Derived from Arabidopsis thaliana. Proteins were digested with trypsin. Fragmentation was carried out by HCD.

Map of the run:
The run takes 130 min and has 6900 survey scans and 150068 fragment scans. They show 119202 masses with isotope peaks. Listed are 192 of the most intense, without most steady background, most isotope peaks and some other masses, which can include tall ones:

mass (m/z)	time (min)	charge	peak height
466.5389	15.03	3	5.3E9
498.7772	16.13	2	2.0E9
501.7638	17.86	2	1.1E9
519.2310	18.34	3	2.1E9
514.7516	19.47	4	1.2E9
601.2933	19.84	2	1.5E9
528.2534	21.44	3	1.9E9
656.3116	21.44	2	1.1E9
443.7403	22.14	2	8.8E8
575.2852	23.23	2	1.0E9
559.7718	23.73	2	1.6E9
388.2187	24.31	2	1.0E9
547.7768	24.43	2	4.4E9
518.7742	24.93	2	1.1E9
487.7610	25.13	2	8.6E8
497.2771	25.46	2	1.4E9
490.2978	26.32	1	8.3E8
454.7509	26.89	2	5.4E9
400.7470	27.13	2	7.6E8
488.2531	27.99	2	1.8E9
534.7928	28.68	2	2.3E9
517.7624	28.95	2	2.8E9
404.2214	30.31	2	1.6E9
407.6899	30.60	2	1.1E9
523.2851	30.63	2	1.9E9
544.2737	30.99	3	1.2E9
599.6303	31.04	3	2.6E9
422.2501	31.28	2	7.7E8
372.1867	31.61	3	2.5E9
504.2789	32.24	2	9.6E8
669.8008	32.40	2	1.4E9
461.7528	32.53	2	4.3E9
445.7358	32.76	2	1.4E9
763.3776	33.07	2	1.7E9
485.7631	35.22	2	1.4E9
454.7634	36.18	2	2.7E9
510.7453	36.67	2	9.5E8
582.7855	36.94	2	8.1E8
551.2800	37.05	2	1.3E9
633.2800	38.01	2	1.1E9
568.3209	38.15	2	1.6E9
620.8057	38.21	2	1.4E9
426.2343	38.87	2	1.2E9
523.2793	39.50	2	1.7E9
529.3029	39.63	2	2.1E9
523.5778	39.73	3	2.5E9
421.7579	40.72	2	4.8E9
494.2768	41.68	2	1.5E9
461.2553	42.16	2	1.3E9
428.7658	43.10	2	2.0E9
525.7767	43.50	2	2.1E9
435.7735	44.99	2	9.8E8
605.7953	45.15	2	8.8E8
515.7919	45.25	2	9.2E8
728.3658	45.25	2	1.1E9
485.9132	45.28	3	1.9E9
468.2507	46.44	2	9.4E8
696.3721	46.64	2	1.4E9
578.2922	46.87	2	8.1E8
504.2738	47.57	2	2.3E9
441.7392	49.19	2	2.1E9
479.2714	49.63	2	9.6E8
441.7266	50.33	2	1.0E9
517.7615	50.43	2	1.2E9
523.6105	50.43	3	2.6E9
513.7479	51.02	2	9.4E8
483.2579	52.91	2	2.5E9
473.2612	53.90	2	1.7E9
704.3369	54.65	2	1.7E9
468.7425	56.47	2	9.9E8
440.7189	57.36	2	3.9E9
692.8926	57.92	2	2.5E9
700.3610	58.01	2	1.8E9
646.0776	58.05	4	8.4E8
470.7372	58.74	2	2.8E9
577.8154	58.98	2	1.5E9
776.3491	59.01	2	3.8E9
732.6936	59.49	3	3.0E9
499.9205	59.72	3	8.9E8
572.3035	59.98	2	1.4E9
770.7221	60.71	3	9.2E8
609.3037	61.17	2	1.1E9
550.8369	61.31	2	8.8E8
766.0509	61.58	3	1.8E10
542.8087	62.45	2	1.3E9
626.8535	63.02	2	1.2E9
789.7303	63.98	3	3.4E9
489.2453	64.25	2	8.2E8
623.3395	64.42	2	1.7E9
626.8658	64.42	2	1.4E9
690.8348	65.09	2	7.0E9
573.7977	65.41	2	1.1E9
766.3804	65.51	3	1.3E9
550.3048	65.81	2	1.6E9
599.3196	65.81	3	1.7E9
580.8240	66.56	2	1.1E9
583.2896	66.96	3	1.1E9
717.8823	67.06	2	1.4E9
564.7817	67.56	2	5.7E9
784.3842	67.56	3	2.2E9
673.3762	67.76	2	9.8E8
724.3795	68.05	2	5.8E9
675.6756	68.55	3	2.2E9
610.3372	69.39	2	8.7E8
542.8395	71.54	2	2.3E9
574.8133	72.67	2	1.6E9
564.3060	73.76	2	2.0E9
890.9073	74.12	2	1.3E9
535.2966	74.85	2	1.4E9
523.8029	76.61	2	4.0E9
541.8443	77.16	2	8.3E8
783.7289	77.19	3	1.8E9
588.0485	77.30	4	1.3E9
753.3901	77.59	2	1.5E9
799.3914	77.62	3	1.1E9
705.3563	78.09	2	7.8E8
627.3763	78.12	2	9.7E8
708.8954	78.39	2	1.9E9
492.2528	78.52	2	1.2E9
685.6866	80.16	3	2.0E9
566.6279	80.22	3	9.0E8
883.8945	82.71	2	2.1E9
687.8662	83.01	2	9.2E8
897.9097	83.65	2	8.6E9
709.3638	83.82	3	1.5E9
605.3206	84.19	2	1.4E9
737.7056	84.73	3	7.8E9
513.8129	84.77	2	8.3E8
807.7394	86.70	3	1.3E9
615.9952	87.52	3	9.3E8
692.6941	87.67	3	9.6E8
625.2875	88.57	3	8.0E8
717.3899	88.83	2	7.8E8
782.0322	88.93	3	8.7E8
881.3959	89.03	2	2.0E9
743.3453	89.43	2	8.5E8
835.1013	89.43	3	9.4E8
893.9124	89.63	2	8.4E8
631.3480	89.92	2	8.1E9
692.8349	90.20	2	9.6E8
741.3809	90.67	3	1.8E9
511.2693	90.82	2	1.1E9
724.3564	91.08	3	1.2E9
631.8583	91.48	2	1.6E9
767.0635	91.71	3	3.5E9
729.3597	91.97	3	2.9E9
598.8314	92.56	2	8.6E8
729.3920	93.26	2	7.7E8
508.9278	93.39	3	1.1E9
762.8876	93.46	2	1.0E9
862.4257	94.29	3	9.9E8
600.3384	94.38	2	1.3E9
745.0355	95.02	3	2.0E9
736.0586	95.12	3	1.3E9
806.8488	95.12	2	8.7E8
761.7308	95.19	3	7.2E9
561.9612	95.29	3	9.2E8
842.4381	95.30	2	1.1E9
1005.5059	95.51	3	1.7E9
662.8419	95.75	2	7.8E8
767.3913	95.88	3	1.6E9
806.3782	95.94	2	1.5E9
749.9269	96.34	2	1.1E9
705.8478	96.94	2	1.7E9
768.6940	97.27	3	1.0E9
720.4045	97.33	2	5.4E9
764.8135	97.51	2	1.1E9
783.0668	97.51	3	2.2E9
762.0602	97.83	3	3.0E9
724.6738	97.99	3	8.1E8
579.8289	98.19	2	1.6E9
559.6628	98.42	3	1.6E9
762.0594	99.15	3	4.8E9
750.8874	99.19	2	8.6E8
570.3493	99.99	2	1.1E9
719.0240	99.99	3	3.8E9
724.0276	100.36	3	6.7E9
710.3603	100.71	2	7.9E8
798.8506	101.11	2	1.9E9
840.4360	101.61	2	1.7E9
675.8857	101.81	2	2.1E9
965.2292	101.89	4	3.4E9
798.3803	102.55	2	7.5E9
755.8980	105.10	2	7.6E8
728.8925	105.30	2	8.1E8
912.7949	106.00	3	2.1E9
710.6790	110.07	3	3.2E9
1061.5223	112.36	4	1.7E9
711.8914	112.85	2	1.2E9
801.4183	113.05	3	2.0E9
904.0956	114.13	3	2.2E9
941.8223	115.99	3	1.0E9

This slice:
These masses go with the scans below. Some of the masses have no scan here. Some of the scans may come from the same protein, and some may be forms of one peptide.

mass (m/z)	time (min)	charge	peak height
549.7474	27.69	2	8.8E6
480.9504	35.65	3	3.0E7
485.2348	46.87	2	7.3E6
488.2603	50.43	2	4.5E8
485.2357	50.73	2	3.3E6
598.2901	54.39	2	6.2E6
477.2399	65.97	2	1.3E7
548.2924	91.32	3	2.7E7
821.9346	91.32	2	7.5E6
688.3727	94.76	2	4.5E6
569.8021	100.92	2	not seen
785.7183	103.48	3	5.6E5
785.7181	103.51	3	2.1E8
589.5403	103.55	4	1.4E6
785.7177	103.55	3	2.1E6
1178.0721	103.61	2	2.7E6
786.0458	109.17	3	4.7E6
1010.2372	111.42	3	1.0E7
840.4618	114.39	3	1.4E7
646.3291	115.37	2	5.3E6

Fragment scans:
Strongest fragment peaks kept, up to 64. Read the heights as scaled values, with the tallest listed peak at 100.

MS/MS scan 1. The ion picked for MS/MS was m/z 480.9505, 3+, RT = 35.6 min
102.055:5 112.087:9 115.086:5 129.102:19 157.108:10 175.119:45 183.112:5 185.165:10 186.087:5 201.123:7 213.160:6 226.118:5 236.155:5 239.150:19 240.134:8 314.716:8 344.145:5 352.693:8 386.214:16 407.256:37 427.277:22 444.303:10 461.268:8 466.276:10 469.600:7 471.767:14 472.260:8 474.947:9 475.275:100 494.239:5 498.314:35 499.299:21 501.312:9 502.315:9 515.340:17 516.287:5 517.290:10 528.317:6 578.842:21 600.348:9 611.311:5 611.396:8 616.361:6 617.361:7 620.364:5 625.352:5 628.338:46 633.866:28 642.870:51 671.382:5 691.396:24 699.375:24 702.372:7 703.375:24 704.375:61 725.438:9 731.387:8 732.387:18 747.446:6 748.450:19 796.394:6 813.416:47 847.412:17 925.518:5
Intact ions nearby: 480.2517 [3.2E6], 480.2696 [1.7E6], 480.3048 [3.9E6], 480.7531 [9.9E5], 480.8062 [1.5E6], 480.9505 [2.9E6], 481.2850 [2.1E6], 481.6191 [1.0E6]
Peptide candidates:
#1 RQTIEANLALRR, near certain
From: ATP synthase epsilon chain, chloroplastic (atpE, P09468)
Fragment assignments: imm E at 102.055; imm R-NH3 at 112.087; y1-H2O at 157.108; y1 at 175.119; int AN at 186.087; y5^2 at 314.716; b3 at 386.214; y7^2 at 407.256; y3-NH3 at 427.277; y3 at 444.303; precursor-H2O^3 at 474.947; precursor-NH3^3 at 475.275; y4-NH3 at 498.314; b4 at 499.299; y4 at 515.340; y9^2 at 528.317; y10^2 at 578.842; a5 at 600.348; b5-NH3 at 611.311; y5-NH3 at 611.396; b11-NH3^2 at 625.352; b5 at 628.338; b11^2 at 633.866; y11^2 at 642.870; a6 at 671.382; b6 at 699.375; y6-NH3 at 725.438; b7-NH3 at 796.394; b7 at 813.416; y8-NH3 at 925.518

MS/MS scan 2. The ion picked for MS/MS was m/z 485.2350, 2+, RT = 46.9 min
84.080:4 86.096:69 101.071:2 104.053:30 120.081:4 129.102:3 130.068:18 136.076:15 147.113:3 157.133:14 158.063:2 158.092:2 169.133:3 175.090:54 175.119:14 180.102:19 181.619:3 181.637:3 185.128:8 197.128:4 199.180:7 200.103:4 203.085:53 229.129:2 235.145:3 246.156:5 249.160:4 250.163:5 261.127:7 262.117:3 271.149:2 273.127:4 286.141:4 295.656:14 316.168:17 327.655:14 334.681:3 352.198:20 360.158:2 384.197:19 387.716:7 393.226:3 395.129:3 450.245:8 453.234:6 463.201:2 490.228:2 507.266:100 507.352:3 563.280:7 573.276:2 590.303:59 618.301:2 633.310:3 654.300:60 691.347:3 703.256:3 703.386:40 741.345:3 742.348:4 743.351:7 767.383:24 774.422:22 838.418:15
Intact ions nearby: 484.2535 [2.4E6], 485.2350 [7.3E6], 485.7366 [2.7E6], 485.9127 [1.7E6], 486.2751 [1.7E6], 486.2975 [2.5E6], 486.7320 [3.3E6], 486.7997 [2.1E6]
Peptide candidates:
#1 MALM(ox)GGFAR, near certain
From: ATP synthase epsilon chain, chloroplastic (atpE, P09468)
Fragment assignments: imm L/I at 86.096; imm M at 104.053; imm F at 120.081; int AL-CO at 157.133; y1-NH3 at 158.092; a2 at 175.090; y1 at 175.119; int AL at 185.128; b2 at 203.085; y2-NH3 at 229.129; y2 at 246.156; int LM(ox) at 261.127; int GGF at 262.117; y6-CH4SO^2 at 295.656; b3 at 316.168; y6^2 at 327.655; y7-CH4SO^2 at 352.198; y7^2 at 384.197; y3 at 393.226; y4 at 450.245; precursor-CH4SO^2 at 453.234; b4 at 463.201; y5 at 507.266; y6-CH4SO at 590.303; y6 at 654.300; y7-CH4SO at 703.386; y7 at 767.383; y8-CH4SO at 774.422; y8 at 838.418

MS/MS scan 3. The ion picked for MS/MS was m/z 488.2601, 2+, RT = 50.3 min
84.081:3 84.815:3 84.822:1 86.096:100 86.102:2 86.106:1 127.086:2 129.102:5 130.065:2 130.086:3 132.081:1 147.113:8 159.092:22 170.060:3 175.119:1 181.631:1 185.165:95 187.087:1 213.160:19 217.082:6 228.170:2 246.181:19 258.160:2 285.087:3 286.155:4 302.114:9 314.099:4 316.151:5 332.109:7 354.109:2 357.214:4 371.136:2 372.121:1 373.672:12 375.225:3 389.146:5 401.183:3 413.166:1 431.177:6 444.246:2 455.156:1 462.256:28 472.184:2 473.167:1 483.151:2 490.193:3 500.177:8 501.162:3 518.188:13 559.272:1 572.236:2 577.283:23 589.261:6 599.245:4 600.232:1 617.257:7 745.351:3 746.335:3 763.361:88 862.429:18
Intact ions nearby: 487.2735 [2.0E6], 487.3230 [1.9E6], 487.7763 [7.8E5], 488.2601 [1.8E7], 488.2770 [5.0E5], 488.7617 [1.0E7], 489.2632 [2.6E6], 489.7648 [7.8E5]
Peptide candidates:
#1 IVWDSEVK, near certain
From: ATP synthase epsilon chain, chloroplastic (atpE, P09468)
Fragment assignments: imm K-NH3 at 84.081; imm L/I at 86.096; y1-H2O at 129.102; y1-NH3 at 130.086; y1 at 147.113; imm W at 159.092; a2 at 185.165; b2 at 213.160; int SE at 217.082; y2-H2O at 228.170; y2 at 246.181; int VW-CO at 258.160; int VW at 286.155; int WD at 302.114; int DSE-H2O at 314.099; int SEV at 316.151; int DSE at 332.109; y3-H2O at 357.214; int WDS-H2O at 371.136; y6-NH3^2 at 373.672; y3 at 375.225; int WDS at 389.146; int VWD at 401.183; int DSEV at 431.177; y4-H2O at 444.246; y4 at 462.256; int WDSE at 518.188; y5-H2O at 559.272; y5 at 577.283; y6-H2O at 745.351; y6-NH3 at 746.335; y6 at 763.361; y7 at 862.429

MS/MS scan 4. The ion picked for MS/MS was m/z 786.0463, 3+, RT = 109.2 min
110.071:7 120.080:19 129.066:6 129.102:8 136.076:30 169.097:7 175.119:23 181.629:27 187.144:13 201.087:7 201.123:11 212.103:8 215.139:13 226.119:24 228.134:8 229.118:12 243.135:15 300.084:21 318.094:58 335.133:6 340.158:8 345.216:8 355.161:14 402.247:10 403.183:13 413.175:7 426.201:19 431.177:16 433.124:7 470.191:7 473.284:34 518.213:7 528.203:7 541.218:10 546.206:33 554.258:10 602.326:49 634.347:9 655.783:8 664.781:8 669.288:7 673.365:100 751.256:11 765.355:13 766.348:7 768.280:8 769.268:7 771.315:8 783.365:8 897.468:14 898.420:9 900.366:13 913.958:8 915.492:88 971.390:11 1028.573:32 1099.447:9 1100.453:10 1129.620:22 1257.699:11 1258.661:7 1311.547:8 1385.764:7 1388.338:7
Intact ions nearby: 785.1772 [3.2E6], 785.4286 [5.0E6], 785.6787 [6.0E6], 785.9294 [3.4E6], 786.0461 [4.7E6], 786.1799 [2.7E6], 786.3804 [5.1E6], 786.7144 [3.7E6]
Peptide candidates:
#1 N(deam)SDIDPQEAQQTLEIAEANLR, near certain
From: ATP synthase epsilon chain, chloroplastic (atpE, P09468)
Fragment assignments: y1 at 175.119; int TL-CO at 187.144; int EA at 201.087; int DI-CO at 201.123; int TL at 215.139; int PQ at 226.119; int NL at 228.134; int DI at 229.118; int LE at 243.135; b3-H2O at 300.084; b3 at 318.094; int PQE at 355.161; y3 at 402.247; a4 at 403.183; int PQEA at 426.201; b4 at 431.177; int DPQE at 470.191; y4 at 473.284; a5 at 518.213; b5-H2O at 528.203; b5 at 546.206; int PQEAQ at 554.258; y5 at 602.326; y6 at 673.365; b7 at 771.315; y8-H2O at 897.468; b8 at 900.366; y8 at 915.492; b9 at 971.390; y9 at 1028.573; b10 at 1099.447; b10 13C at 1100.453; y10 at 1129.620; y11 at 1257.699; b12-NH3 at 1311.547

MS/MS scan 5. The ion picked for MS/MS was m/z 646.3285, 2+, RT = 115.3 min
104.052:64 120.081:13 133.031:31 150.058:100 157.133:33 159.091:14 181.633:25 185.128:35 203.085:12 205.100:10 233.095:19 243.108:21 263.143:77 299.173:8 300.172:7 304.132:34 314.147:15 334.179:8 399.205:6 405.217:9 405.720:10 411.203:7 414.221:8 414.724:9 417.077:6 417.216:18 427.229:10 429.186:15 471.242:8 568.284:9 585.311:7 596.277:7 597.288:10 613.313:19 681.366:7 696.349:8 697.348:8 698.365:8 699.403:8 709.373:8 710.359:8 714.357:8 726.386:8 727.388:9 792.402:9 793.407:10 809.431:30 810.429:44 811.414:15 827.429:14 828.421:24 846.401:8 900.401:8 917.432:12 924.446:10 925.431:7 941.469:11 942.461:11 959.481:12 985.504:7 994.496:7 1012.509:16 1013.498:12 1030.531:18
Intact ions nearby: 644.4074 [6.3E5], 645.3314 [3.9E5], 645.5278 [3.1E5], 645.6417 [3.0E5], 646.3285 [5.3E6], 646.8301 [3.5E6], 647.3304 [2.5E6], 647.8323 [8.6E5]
Peptide candidates:
#1 LANQWLTMALM, near certain
From: ATP synthase epsilon chain, chloroplastic (atpE, P09468)
Fragment assignments: imm M at 104.052; y1 at 150.058; a2 at 157.133; imm W at 159.091; b2 at 185.128; int MA at 203.085; int TM-CO at 205.100; int TM at 233.095; int NQ at 243.108; y2 at 263.143; b3 at 299.173; int WL at 300.172; int TMA at 304.132; int ANQ at 314.147; y3 at 334.179; int LTMA at 417.216; b4 at 427.229; int NQW at 429.186; a5 at 585.311; b5-NH3 at 596.277; b5 at 613.313; b6-NH3 at 709.373; b6 at 726.386; b7-H2O at 809.431; b7 at 827.429; b8-NH3 at 941.469

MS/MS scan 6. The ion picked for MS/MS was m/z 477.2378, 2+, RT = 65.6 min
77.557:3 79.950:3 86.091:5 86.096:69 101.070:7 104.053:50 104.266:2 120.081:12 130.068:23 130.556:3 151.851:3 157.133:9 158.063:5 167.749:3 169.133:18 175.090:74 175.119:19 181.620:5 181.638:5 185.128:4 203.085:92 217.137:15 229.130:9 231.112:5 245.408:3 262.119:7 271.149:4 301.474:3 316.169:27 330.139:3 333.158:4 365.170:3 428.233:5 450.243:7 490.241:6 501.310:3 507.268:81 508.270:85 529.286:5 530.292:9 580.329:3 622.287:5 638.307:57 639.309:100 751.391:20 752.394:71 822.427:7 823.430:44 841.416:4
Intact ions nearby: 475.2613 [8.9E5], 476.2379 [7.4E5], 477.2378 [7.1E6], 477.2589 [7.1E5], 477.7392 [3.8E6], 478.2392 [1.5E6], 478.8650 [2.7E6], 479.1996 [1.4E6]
Compared with scan 2, the neutral mass is about 15.99 Da lighter. Shared peaks include that scan's b2, b3, y1, y4 and y5. Moved by the same mass: that scan's y6 to 638.307, y7 to 751.391, y8 to 822.427.
Peptide candidates:
#1 MALMGGFAR, near certain
From: ATP synthase epsilon chain, chloroplastic (atpE, P09468)
Fragment assignments: imm L/I at 86.096; imm M at 104.053; imm F at 120.081; int AL-CO at 157.133; a2 at 175.090; y1 at 175.119; int AL at 185.128; b2 at 203.085; y2-NH3 at 229.130; int GGF at 262.119; b3 at 316.169; int GGFA at 333.158; y4 at 450.243; y5-NH3 at 490.241; y5 at 507.268; y6 at 638.307; y7 at 751.391; y8 at 822.427

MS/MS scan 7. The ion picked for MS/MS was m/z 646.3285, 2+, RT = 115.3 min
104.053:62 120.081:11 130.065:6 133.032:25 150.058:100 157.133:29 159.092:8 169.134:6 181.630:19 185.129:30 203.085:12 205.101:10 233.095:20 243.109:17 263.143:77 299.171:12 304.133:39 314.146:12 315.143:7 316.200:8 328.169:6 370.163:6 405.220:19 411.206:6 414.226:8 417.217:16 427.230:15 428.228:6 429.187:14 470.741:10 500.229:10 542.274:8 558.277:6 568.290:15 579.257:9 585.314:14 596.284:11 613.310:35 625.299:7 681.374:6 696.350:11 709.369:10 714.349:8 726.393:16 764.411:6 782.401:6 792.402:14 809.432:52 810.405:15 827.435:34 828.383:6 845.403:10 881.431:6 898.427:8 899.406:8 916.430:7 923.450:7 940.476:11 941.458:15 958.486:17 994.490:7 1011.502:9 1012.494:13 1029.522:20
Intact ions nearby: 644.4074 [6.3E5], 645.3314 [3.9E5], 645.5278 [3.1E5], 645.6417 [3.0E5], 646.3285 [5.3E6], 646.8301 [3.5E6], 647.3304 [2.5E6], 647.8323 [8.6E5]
The same precursor as scan 5 and at about the same time. Recurring here: scan 5's b2, b3, b4, b5, b6, b7, y1 and y2.
Peptide candidates:
#1 LANQWLTMALM, near certain
From: ATP synthase epsilon chain, chloroplastic (atpE, P09468)
Fragment assignments: imm M at 104.053; y1 at 150.058; a2 at 157.133; imm W at 159.092; b2 at 185.129; int MA at 203.085; int TM-CO at 205.101; int TM at 233.095; int NQ at 243.109; y2 at 263.143; b3 at 299.171; int TMA at 304.133; int ANQ at 314.146; int QW at 315.143; int LTMA at 417.217; b4 at 427.230; int QWL at 428.228; int NQW at 429.187; int ANQW at 500.229; int NQWL at 542.274; a5 at 585.314; b5-NH3 at 596.284; b5 at 613.310; b6-NH3 at 709.369; b6 at 726.393; b7-H2O at 809.432; b7 at 827.435; b8-H2O at 940.476; b8-NH3 at 941.458; b8 at 958.486; b9-H2O at 1011.502; b9-NH3 at 1012.494; b9 at 1029.522

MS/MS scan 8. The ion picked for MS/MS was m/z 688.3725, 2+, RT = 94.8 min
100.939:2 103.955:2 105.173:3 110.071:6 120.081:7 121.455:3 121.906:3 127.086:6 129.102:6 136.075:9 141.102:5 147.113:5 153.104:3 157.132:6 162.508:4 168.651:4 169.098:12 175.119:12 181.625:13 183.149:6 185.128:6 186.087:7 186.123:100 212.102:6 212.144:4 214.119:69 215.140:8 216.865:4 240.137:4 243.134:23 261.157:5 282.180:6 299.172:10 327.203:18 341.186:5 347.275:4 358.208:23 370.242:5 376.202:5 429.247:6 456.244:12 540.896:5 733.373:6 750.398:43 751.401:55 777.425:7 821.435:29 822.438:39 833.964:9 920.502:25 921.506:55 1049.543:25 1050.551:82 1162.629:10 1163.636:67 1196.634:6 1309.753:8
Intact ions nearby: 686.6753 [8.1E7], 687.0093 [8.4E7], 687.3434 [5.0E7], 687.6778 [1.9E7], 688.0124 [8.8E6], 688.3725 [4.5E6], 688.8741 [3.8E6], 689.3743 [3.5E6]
Peptide candidates: none found

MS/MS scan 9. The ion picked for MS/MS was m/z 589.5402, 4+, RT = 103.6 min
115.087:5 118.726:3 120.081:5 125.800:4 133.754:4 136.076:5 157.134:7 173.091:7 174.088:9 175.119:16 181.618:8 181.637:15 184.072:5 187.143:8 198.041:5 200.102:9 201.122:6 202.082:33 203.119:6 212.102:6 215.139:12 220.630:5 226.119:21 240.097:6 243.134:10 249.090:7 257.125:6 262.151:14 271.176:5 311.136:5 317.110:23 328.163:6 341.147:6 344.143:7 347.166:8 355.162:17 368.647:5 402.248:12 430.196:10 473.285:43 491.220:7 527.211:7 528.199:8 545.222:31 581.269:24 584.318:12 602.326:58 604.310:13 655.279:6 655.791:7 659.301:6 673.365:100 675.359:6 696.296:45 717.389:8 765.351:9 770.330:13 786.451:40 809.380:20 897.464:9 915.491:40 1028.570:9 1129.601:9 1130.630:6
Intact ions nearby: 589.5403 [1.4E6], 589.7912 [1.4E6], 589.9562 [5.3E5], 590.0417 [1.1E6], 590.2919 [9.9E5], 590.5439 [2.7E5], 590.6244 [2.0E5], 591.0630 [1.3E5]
Against scan 4, the neutral mass is about 0.99 Da lighter. Recurring here: scan 4's y1, y3, y4, y5, y6, y8 and y9. Moved by the same mass: that scan's b3 to 317.110, b4 to 430.196, b5 to 545.222, b7 to 770.330.
Peptide candidates:
#1 NSDIDPQEAQQTLEIAEANLR, near certain
From: ATP synthase epsilon chain, chloroplastic (atpE, P09468)
Fragment assignments: a2 at 174.088; y1 at 175.119; b2-H2O at 184.072; int TL-CO at 187.143; int AQ at 200.102; b2 at 202.082; int TL at 215.139; int PQ at 226.119; int LE at 243.134; int QQ at 257.125; y2-NH3 at 271.176; b3 at 317.110; int AQQ at 328.163; int DPQ at 341.147; int DID at 344.143; int PQE at 355.162; y3 at 402.248; b4 at 430.196; y4 at 473.285; b5-H2O at 527.211; b5-NH3 at 528.199; b5 at 545.222; y5-H2O at 584.318; y5 at 602.326; y6 at 673.365; b7 at 770.330; y7 at 786.451; y8 at 915.491; y9 at 1028.570

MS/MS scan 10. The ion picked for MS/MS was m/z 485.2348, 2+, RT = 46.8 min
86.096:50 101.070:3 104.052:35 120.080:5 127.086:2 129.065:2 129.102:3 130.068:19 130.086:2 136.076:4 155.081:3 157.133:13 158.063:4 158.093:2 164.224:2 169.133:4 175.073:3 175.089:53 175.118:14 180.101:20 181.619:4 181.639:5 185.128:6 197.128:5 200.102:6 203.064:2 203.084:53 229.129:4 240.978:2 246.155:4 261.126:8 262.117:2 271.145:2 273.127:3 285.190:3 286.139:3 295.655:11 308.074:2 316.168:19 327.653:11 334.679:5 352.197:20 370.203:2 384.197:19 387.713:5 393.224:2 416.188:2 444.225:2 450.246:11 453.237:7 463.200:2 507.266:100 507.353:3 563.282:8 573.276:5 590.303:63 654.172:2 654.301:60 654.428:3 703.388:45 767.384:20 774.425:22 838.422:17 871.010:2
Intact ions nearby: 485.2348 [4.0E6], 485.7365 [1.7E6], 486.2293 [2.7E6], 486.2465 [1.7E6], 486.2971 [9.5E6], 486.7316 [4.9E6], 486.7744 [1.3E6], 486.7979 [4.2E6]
Same precursor as scan 2 and at about the same time. Recurring here: that scan's y3, y4, y5, y6, y6^2, y7, y7^2 and y8.
Peptide candidates:
#1 MALM(ox)GGFAR, near certain
From: ATP synthase epsilon chain, chloroplastic (atpE, P09468)
Fragment assignments: imm L/I at 86.096; imm M at 104.052; imm F at 120.080; int AL-CO at 157.133; y1-NH3 at 158.093; a2 at 175.089; y1 at 175.118; int AL at 185.128; b2 at 203.084; y2-NH3 at 229.129; y2 at 246.155; int LM(ox) at 261.126; int GGF at 262.117; y6-CH4SO^2 at 295.655; b3 at 316.168; y6^2 at 327.653; y7-CH4SO^2 at 352.197; y7^2 at 384.197; y3 at 393.224; y4 at 450.246; precursor-CH4SO^2 at 453.237; b4 at 463.200; y5 at 507.266; y6-CH4SO at 590.303; y6 at 654.301; y7-CH4SO at 703.388; y7 at 767.384; y8-CH4SO at 774.425; y8 at 838.422

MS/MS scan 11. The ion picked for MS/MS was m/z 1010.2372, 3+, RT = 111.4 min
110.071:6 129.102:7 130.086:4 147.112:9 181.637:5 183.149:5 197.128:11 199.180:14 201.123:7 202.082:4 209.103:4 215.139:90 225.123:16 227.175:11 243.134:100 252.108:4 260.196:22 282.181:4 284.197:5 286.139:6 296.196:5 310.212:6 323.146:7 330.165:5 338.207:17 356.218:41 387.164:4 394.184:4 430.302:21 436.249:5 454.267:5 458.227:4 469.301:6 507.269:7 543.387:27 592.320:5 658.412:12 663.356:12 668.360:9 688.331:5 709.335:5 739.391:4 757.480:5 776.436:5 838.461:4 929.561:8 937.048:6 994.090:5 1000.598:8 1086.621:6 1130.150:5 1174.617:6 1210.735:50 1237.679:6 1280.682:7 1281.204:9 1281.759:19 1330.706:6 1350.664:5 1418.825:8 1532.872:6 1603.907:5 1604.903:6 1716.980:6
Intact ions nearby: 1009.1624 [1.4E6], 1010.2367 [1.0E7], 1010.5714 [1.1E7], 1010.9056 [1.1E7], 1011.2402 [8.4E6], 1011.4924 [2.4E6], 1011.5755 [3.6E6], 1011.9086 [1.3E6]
Peptide candidates:
#1 EIILSTNSGQIGVLANHAPIATAVDIGILK, near certain
From: ATP synthase epsilon chain, chloroplastic (atpE, P09468)
Fragment assignments: imm H at 110.071; y1-H2O at 129.102; y1-NH3 at 130.086; y1 at 147.112; int II-CO at 199.180; int LS at 201.123; int NS at 202.082; int HA at 209.103; a2 at 215.139; b2-H2O at 225.123; int II at 227.175; b2 at 243.134; int NH at 252.108; y2 at 260.196; int API at 282.181; int VLA at 284.197; int AVD at 286.139; int ANH at 323.146; b3-H2O at 338.207; b3 at 356.218; int NSGQ at 387.164; int ANHA at 394.184; y4 at 430.302; int PIATA at 454.267; b4 at 469.301; y5 at 543.387; y6 at 658.412; y7 at 757.480; y9 at 929.561; y19^2 at 937.048; y10 at 1000.598; y12 at 1210.735; y13 at 1281.759; y14 at 1418.825; y15 at 1532.872; y16 at 1603.907; y16 13C at 1604.903; y17 at 1716.980

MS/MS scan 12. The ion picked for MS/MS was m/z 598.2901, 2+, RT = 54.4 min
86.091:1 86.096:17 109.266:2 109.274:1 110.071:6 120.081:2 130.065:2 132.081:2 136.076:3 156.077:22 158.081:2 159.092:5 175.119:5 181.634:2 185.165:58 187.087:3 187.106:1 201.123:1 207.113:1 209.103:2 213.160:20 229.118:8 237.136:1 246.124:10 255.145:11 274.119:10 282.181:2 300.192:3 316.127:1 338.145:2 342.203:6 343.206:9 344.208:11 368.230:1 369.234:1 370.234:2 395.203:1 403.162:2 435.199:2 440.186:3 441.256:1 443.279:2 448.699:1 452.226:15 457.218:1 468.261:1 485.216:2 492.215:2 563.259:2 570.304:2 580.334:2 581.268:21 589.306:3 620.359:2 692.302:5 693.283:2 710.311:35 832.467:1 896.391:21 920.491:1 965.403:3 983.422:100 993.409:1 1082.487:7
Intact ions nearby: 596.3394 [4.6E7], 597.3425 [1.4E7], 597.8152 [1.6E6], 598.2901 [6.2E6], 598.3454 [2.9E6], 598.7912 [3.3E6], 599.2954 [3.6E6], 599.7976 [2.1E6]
Peptide candidates:
#1 LVSWEEGGYR, near certain
From: Long chain acyl-CoA synthetase 8 (LACS8, Q9SJD4)
Fragment assignments: imm L/I at 86.096; imm Y at 136.076; imm W at 159.092; y1 at 175.119; a2 at 185.165; int VS at 187.106; b2 at 213.160; int SW-CO at 246.124; int SW at 274.119; b3-H2O at 282.181; b3 at 300.192; int WE at 316.127; y3 at 395.203; int SWE at 403.162; y4-NH3 at 435.199; y7-NH3^2 at 440.186; y7^2 at 448.699; y4 at 452.226; b4-H2O at 468.261; y8^2 at 492.215; y5-H2O at 563.259; y5 at 581.268; y6-H2O at 692.302; y6-NH3 at 693.283; y6 at 710.311; y7 at 896.391; y8-H2O at 965.403; y8 at 983.422; y9 at 1082.487

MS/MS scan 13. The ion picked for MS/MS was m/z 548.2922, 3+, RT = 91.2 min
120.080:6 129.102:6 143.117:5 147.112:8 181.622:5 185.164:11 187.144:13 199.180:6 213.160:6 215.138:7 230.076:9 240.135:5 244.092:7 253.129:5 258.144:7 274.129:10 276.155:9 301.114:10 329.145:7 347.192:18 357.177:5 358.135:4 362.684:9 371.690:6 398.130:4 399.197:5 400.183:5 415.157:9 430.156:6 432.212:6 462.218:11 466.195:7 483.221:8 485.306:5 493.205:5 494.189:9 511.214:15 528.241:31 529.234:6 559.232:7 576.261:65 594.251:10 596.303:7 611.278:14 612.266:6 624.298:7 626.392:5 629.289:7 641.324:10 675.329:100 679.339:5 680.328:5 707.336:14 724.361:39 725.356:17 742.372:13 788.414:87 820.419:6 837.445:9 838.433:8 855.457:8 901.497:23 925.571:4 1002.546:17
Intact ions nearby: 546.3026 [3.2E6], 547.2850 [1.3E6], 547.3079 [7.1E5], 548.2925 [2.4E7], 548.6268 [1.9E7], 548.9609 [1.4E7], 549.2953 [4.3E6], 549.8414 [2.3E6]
Peptide candidates:
#1 IGNNEITILVNDAEK, near certain
From: ATP synthase epsilon chain, chloroplastic (atpE, P09468)
Fragment assignments: y1-H2O at 129.102; a2 at 143.117; y1 at 147.112; int LV-CO at 185.164; int IT-CO at 187.144; int LV at 213.160; int IT at 215.138; int ND at 230.076; int NE at 244.092; y2-H2O at 258.144; y2 at 276.155; int NDA at 301.114; int VND at 329.145; y3 at 347.192; int NEI at 357.177; int NNE at 358.135; b4 at 399.197; int VNDA at 400.183; int GNNE at 415.157; int NDAE at 430.156; y4 at 462.218; b5-NH3 at 511.214; b5 at 528.241; y5-NH3 at 559.232; y5 at 576.261; b6-NH3 at 624.298; b6 at 641.324; y6 at 675.329; b7-H2O at 724.361; b7 at 742.372; y7 at 788.414; b8-H2O at 837.445; b8-NH3 at 838.433; b8 at 855.457; y8 at 901.497; y9 at 1002.546

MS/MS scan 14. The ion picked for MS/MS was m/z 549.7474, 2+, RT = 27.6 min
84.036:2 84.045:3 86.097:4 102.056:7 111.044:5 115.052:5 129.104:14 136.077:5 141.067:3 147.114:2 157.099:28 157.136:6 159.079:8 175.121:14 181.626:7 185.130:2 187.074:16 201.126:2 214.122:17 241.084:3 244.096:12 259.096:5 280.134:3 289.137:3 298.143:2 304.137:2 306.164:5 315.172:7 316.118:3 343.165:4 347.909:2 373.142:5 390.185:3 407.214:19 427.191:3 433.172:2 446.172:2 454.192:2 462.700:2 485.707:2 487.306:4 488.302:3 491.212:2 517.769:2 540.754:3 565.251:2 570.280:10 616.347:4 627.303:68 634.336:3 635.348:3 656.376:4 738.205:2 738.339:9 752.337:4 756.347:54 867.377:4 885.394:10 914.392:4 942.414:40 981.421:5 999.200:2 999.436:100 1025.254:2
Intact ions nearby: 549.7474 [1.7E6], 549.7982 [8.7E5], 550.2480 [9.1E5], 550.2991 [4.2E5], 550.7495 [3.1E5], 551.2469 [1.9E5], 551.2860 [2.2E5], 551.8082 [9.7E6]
Peptide candidates:
#1 VGGEEGYTMR, near certain
From: Long chain acyl-CoA synthetase 8 (LACS8, Q9SJD4)
Fragment assignments: imm E-H2O at 84.045; imm E at 102.056; int GG at 115.052; a2 at 129.104; imm Y at 136.077; b2 at 157.099; int GE-CO at 159.079; y1 at 175.121; int GE at 187.074; b3 at 214.122; int EE-H2O at 241.084; int GGE at 244.096; int EE at 259.096; y2-NH3 at 289.137; y2 at 306.164; a4 at 315.172; int GEE at 316.118; b4 at 343.165; int GGEE at 373.142; y3-NH3 at 390.185; y3 at 407.214; y8-H2O^2 at 462.700; y9-H2O^2 at 491.212; precursor-H2O^2 at 540.754; y4 at 570.280; y5 at 627.303; y6-H2O at 738.339; y6 at 756.347; y7-H2O at 867.377; y7 at 885.394; y8 at 942.414; y9-H2O at 981.421; y9 at 999.436

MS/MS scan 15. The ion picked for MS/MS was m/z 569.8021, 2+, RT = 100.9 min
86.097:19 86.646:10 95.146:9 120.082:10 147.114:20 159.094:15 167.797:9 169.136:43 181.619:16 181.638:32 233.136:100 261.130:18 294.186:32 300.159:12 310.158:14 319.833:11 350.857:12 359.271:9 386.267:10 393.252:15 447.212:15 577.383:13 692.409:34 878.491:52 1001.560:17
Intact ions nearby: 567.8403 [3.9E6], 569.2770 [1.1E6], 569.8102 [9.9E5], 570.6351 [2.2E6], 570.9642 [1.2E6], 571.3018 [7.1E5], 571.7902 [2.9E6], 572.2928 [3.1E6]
Peptide candidates:
#1 M(ox)LWDALVFK, near certain
From: Long chain acyl-CoA synthetase 8 (LACS8, Q9SJD4)
Fragment assignments: imm L/I at 86.097; imm F at 120.082; y1 at 147.114; imm W at 159.094; a2 at 233.136; b2 at 261.130; y2 at 294.186; int DAL at 300.159; y3 at 393.252; b3 at 447.212; y5 at 577.383; y6 at 692.409; y7 at 878.491

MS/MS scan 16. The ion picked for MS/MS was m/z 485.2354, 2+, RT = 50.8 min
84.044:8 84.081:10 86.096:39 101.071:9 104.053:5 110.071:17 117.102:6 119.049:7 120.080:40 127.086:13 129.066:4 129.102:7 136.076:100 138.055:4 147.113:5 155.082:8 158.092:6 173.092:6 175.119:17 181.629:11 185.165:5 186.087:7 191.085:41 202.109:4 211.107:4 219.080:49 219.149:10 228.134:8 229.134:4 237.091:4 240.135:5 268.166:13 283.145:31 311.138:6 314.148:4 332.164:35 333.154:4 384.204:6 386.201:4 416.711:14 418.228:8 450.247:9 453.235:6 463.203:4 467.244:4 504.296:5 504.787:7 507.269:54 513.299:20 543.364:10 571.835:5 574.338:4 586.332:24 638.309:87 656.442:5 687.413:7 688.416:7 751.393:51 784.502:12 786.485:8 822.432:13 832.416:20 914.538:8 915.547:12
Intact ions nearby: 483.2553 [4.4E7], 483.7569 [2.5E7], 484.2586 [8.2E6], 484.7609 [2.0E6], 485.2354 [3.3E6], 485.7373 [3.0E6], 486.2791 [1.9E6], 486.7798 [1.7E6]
The same precursor as scan 2, but 4 min later. A modification may sit on another residue here, which would move the fragments between the two sites. Shared peaks include scan 2's b4, y1, y4 and y5.
Peptide candidates:
#1 M(ox)ALMGGFAR, near certain
From: ATP synthase epsilon chain, chloroplastic (atpE, P09468)
Fragment assignments: imm L/I at 86.096; imm M at 104.053; imm F at 120.080; b2-CH4SO at 155.082; y1-NH3 at 158.092; y1 at 175.119; a2 at 191.085; b2 at 219.080; b3-CH4SO at 268.166; b3 at 332.164; int GGFA at 333.154; y4 at 450.247; precursor-CH4SO^2 at 453.235; b4 at 463.203; y5 at 507.269; y6 at 638.309; y7 at 751.393; y8 at 822.432

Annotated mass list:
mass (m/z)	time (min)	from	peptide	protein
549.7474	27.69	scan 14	VGGEEGYTMR	LACS8
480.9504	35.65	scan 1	RQTIEANLALRR	atpE
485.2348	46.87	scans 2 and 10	MALM(ox)GGFAR	atpE
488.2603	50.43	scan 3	IVWDSEVK	atpE
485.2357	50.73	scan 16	M(ox)ALMGGFAR	atpE
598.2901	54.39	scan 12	LVSWEEGGYR	LACS8
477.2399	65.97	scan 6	MALMGGFAR	atpE
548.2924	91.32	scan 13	IGNNEITILVNDAEK	atpE
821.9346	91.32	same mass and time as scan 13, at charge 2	IGNNEITILVNDAEK	atpE
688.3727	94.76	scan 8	unknown	-
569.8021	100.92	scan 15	M(ox)LWDALVFK	LACS8
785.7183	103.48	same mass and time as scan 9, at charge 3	NSDIDPQEAQQTLEIAEANLR	atpE
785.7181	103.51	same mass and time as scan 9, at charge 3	NSDIDPQEAQQTLEIAEANLR	atpE
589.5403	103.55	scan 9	NSDIDPQEAQQTLEIAEANLR	atpE
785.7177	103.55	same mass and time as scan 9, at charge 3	NSDIDPQEAQQTLEIAEANLR	atpE
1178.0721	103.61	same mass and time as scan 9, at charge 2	NSDIDPQEAQQTLEIAEANLR	atpE
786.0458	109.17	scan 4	N(deam)SDIDPQEAQQTLEIAEANLR	atpE
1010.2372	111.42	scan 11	EIILSTNSGQIGVLANHAPIATAVDIGILK	atpE
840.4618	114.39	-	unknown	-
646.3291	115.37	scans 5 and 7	LANQWLTMALM	atpE

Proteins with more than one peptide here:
- Scans 1, 2, 3, 4, 5, 6, 7, 9, 10, 11, 13 and 16: 7 peptides of ATP synthase epsilon chain, chloroplastic (atpE, P09468). These scans cover residues 13-50, 53-104 and 110-121 of its 132 residues.
- Scans 12, 14 and 15: 3 peptides of Long chain acyl-CoA synthetase 8 (LACS8, Q9SJD4). These scans cover residues 56-65, 428-436 and 509-518 of its 720 residues.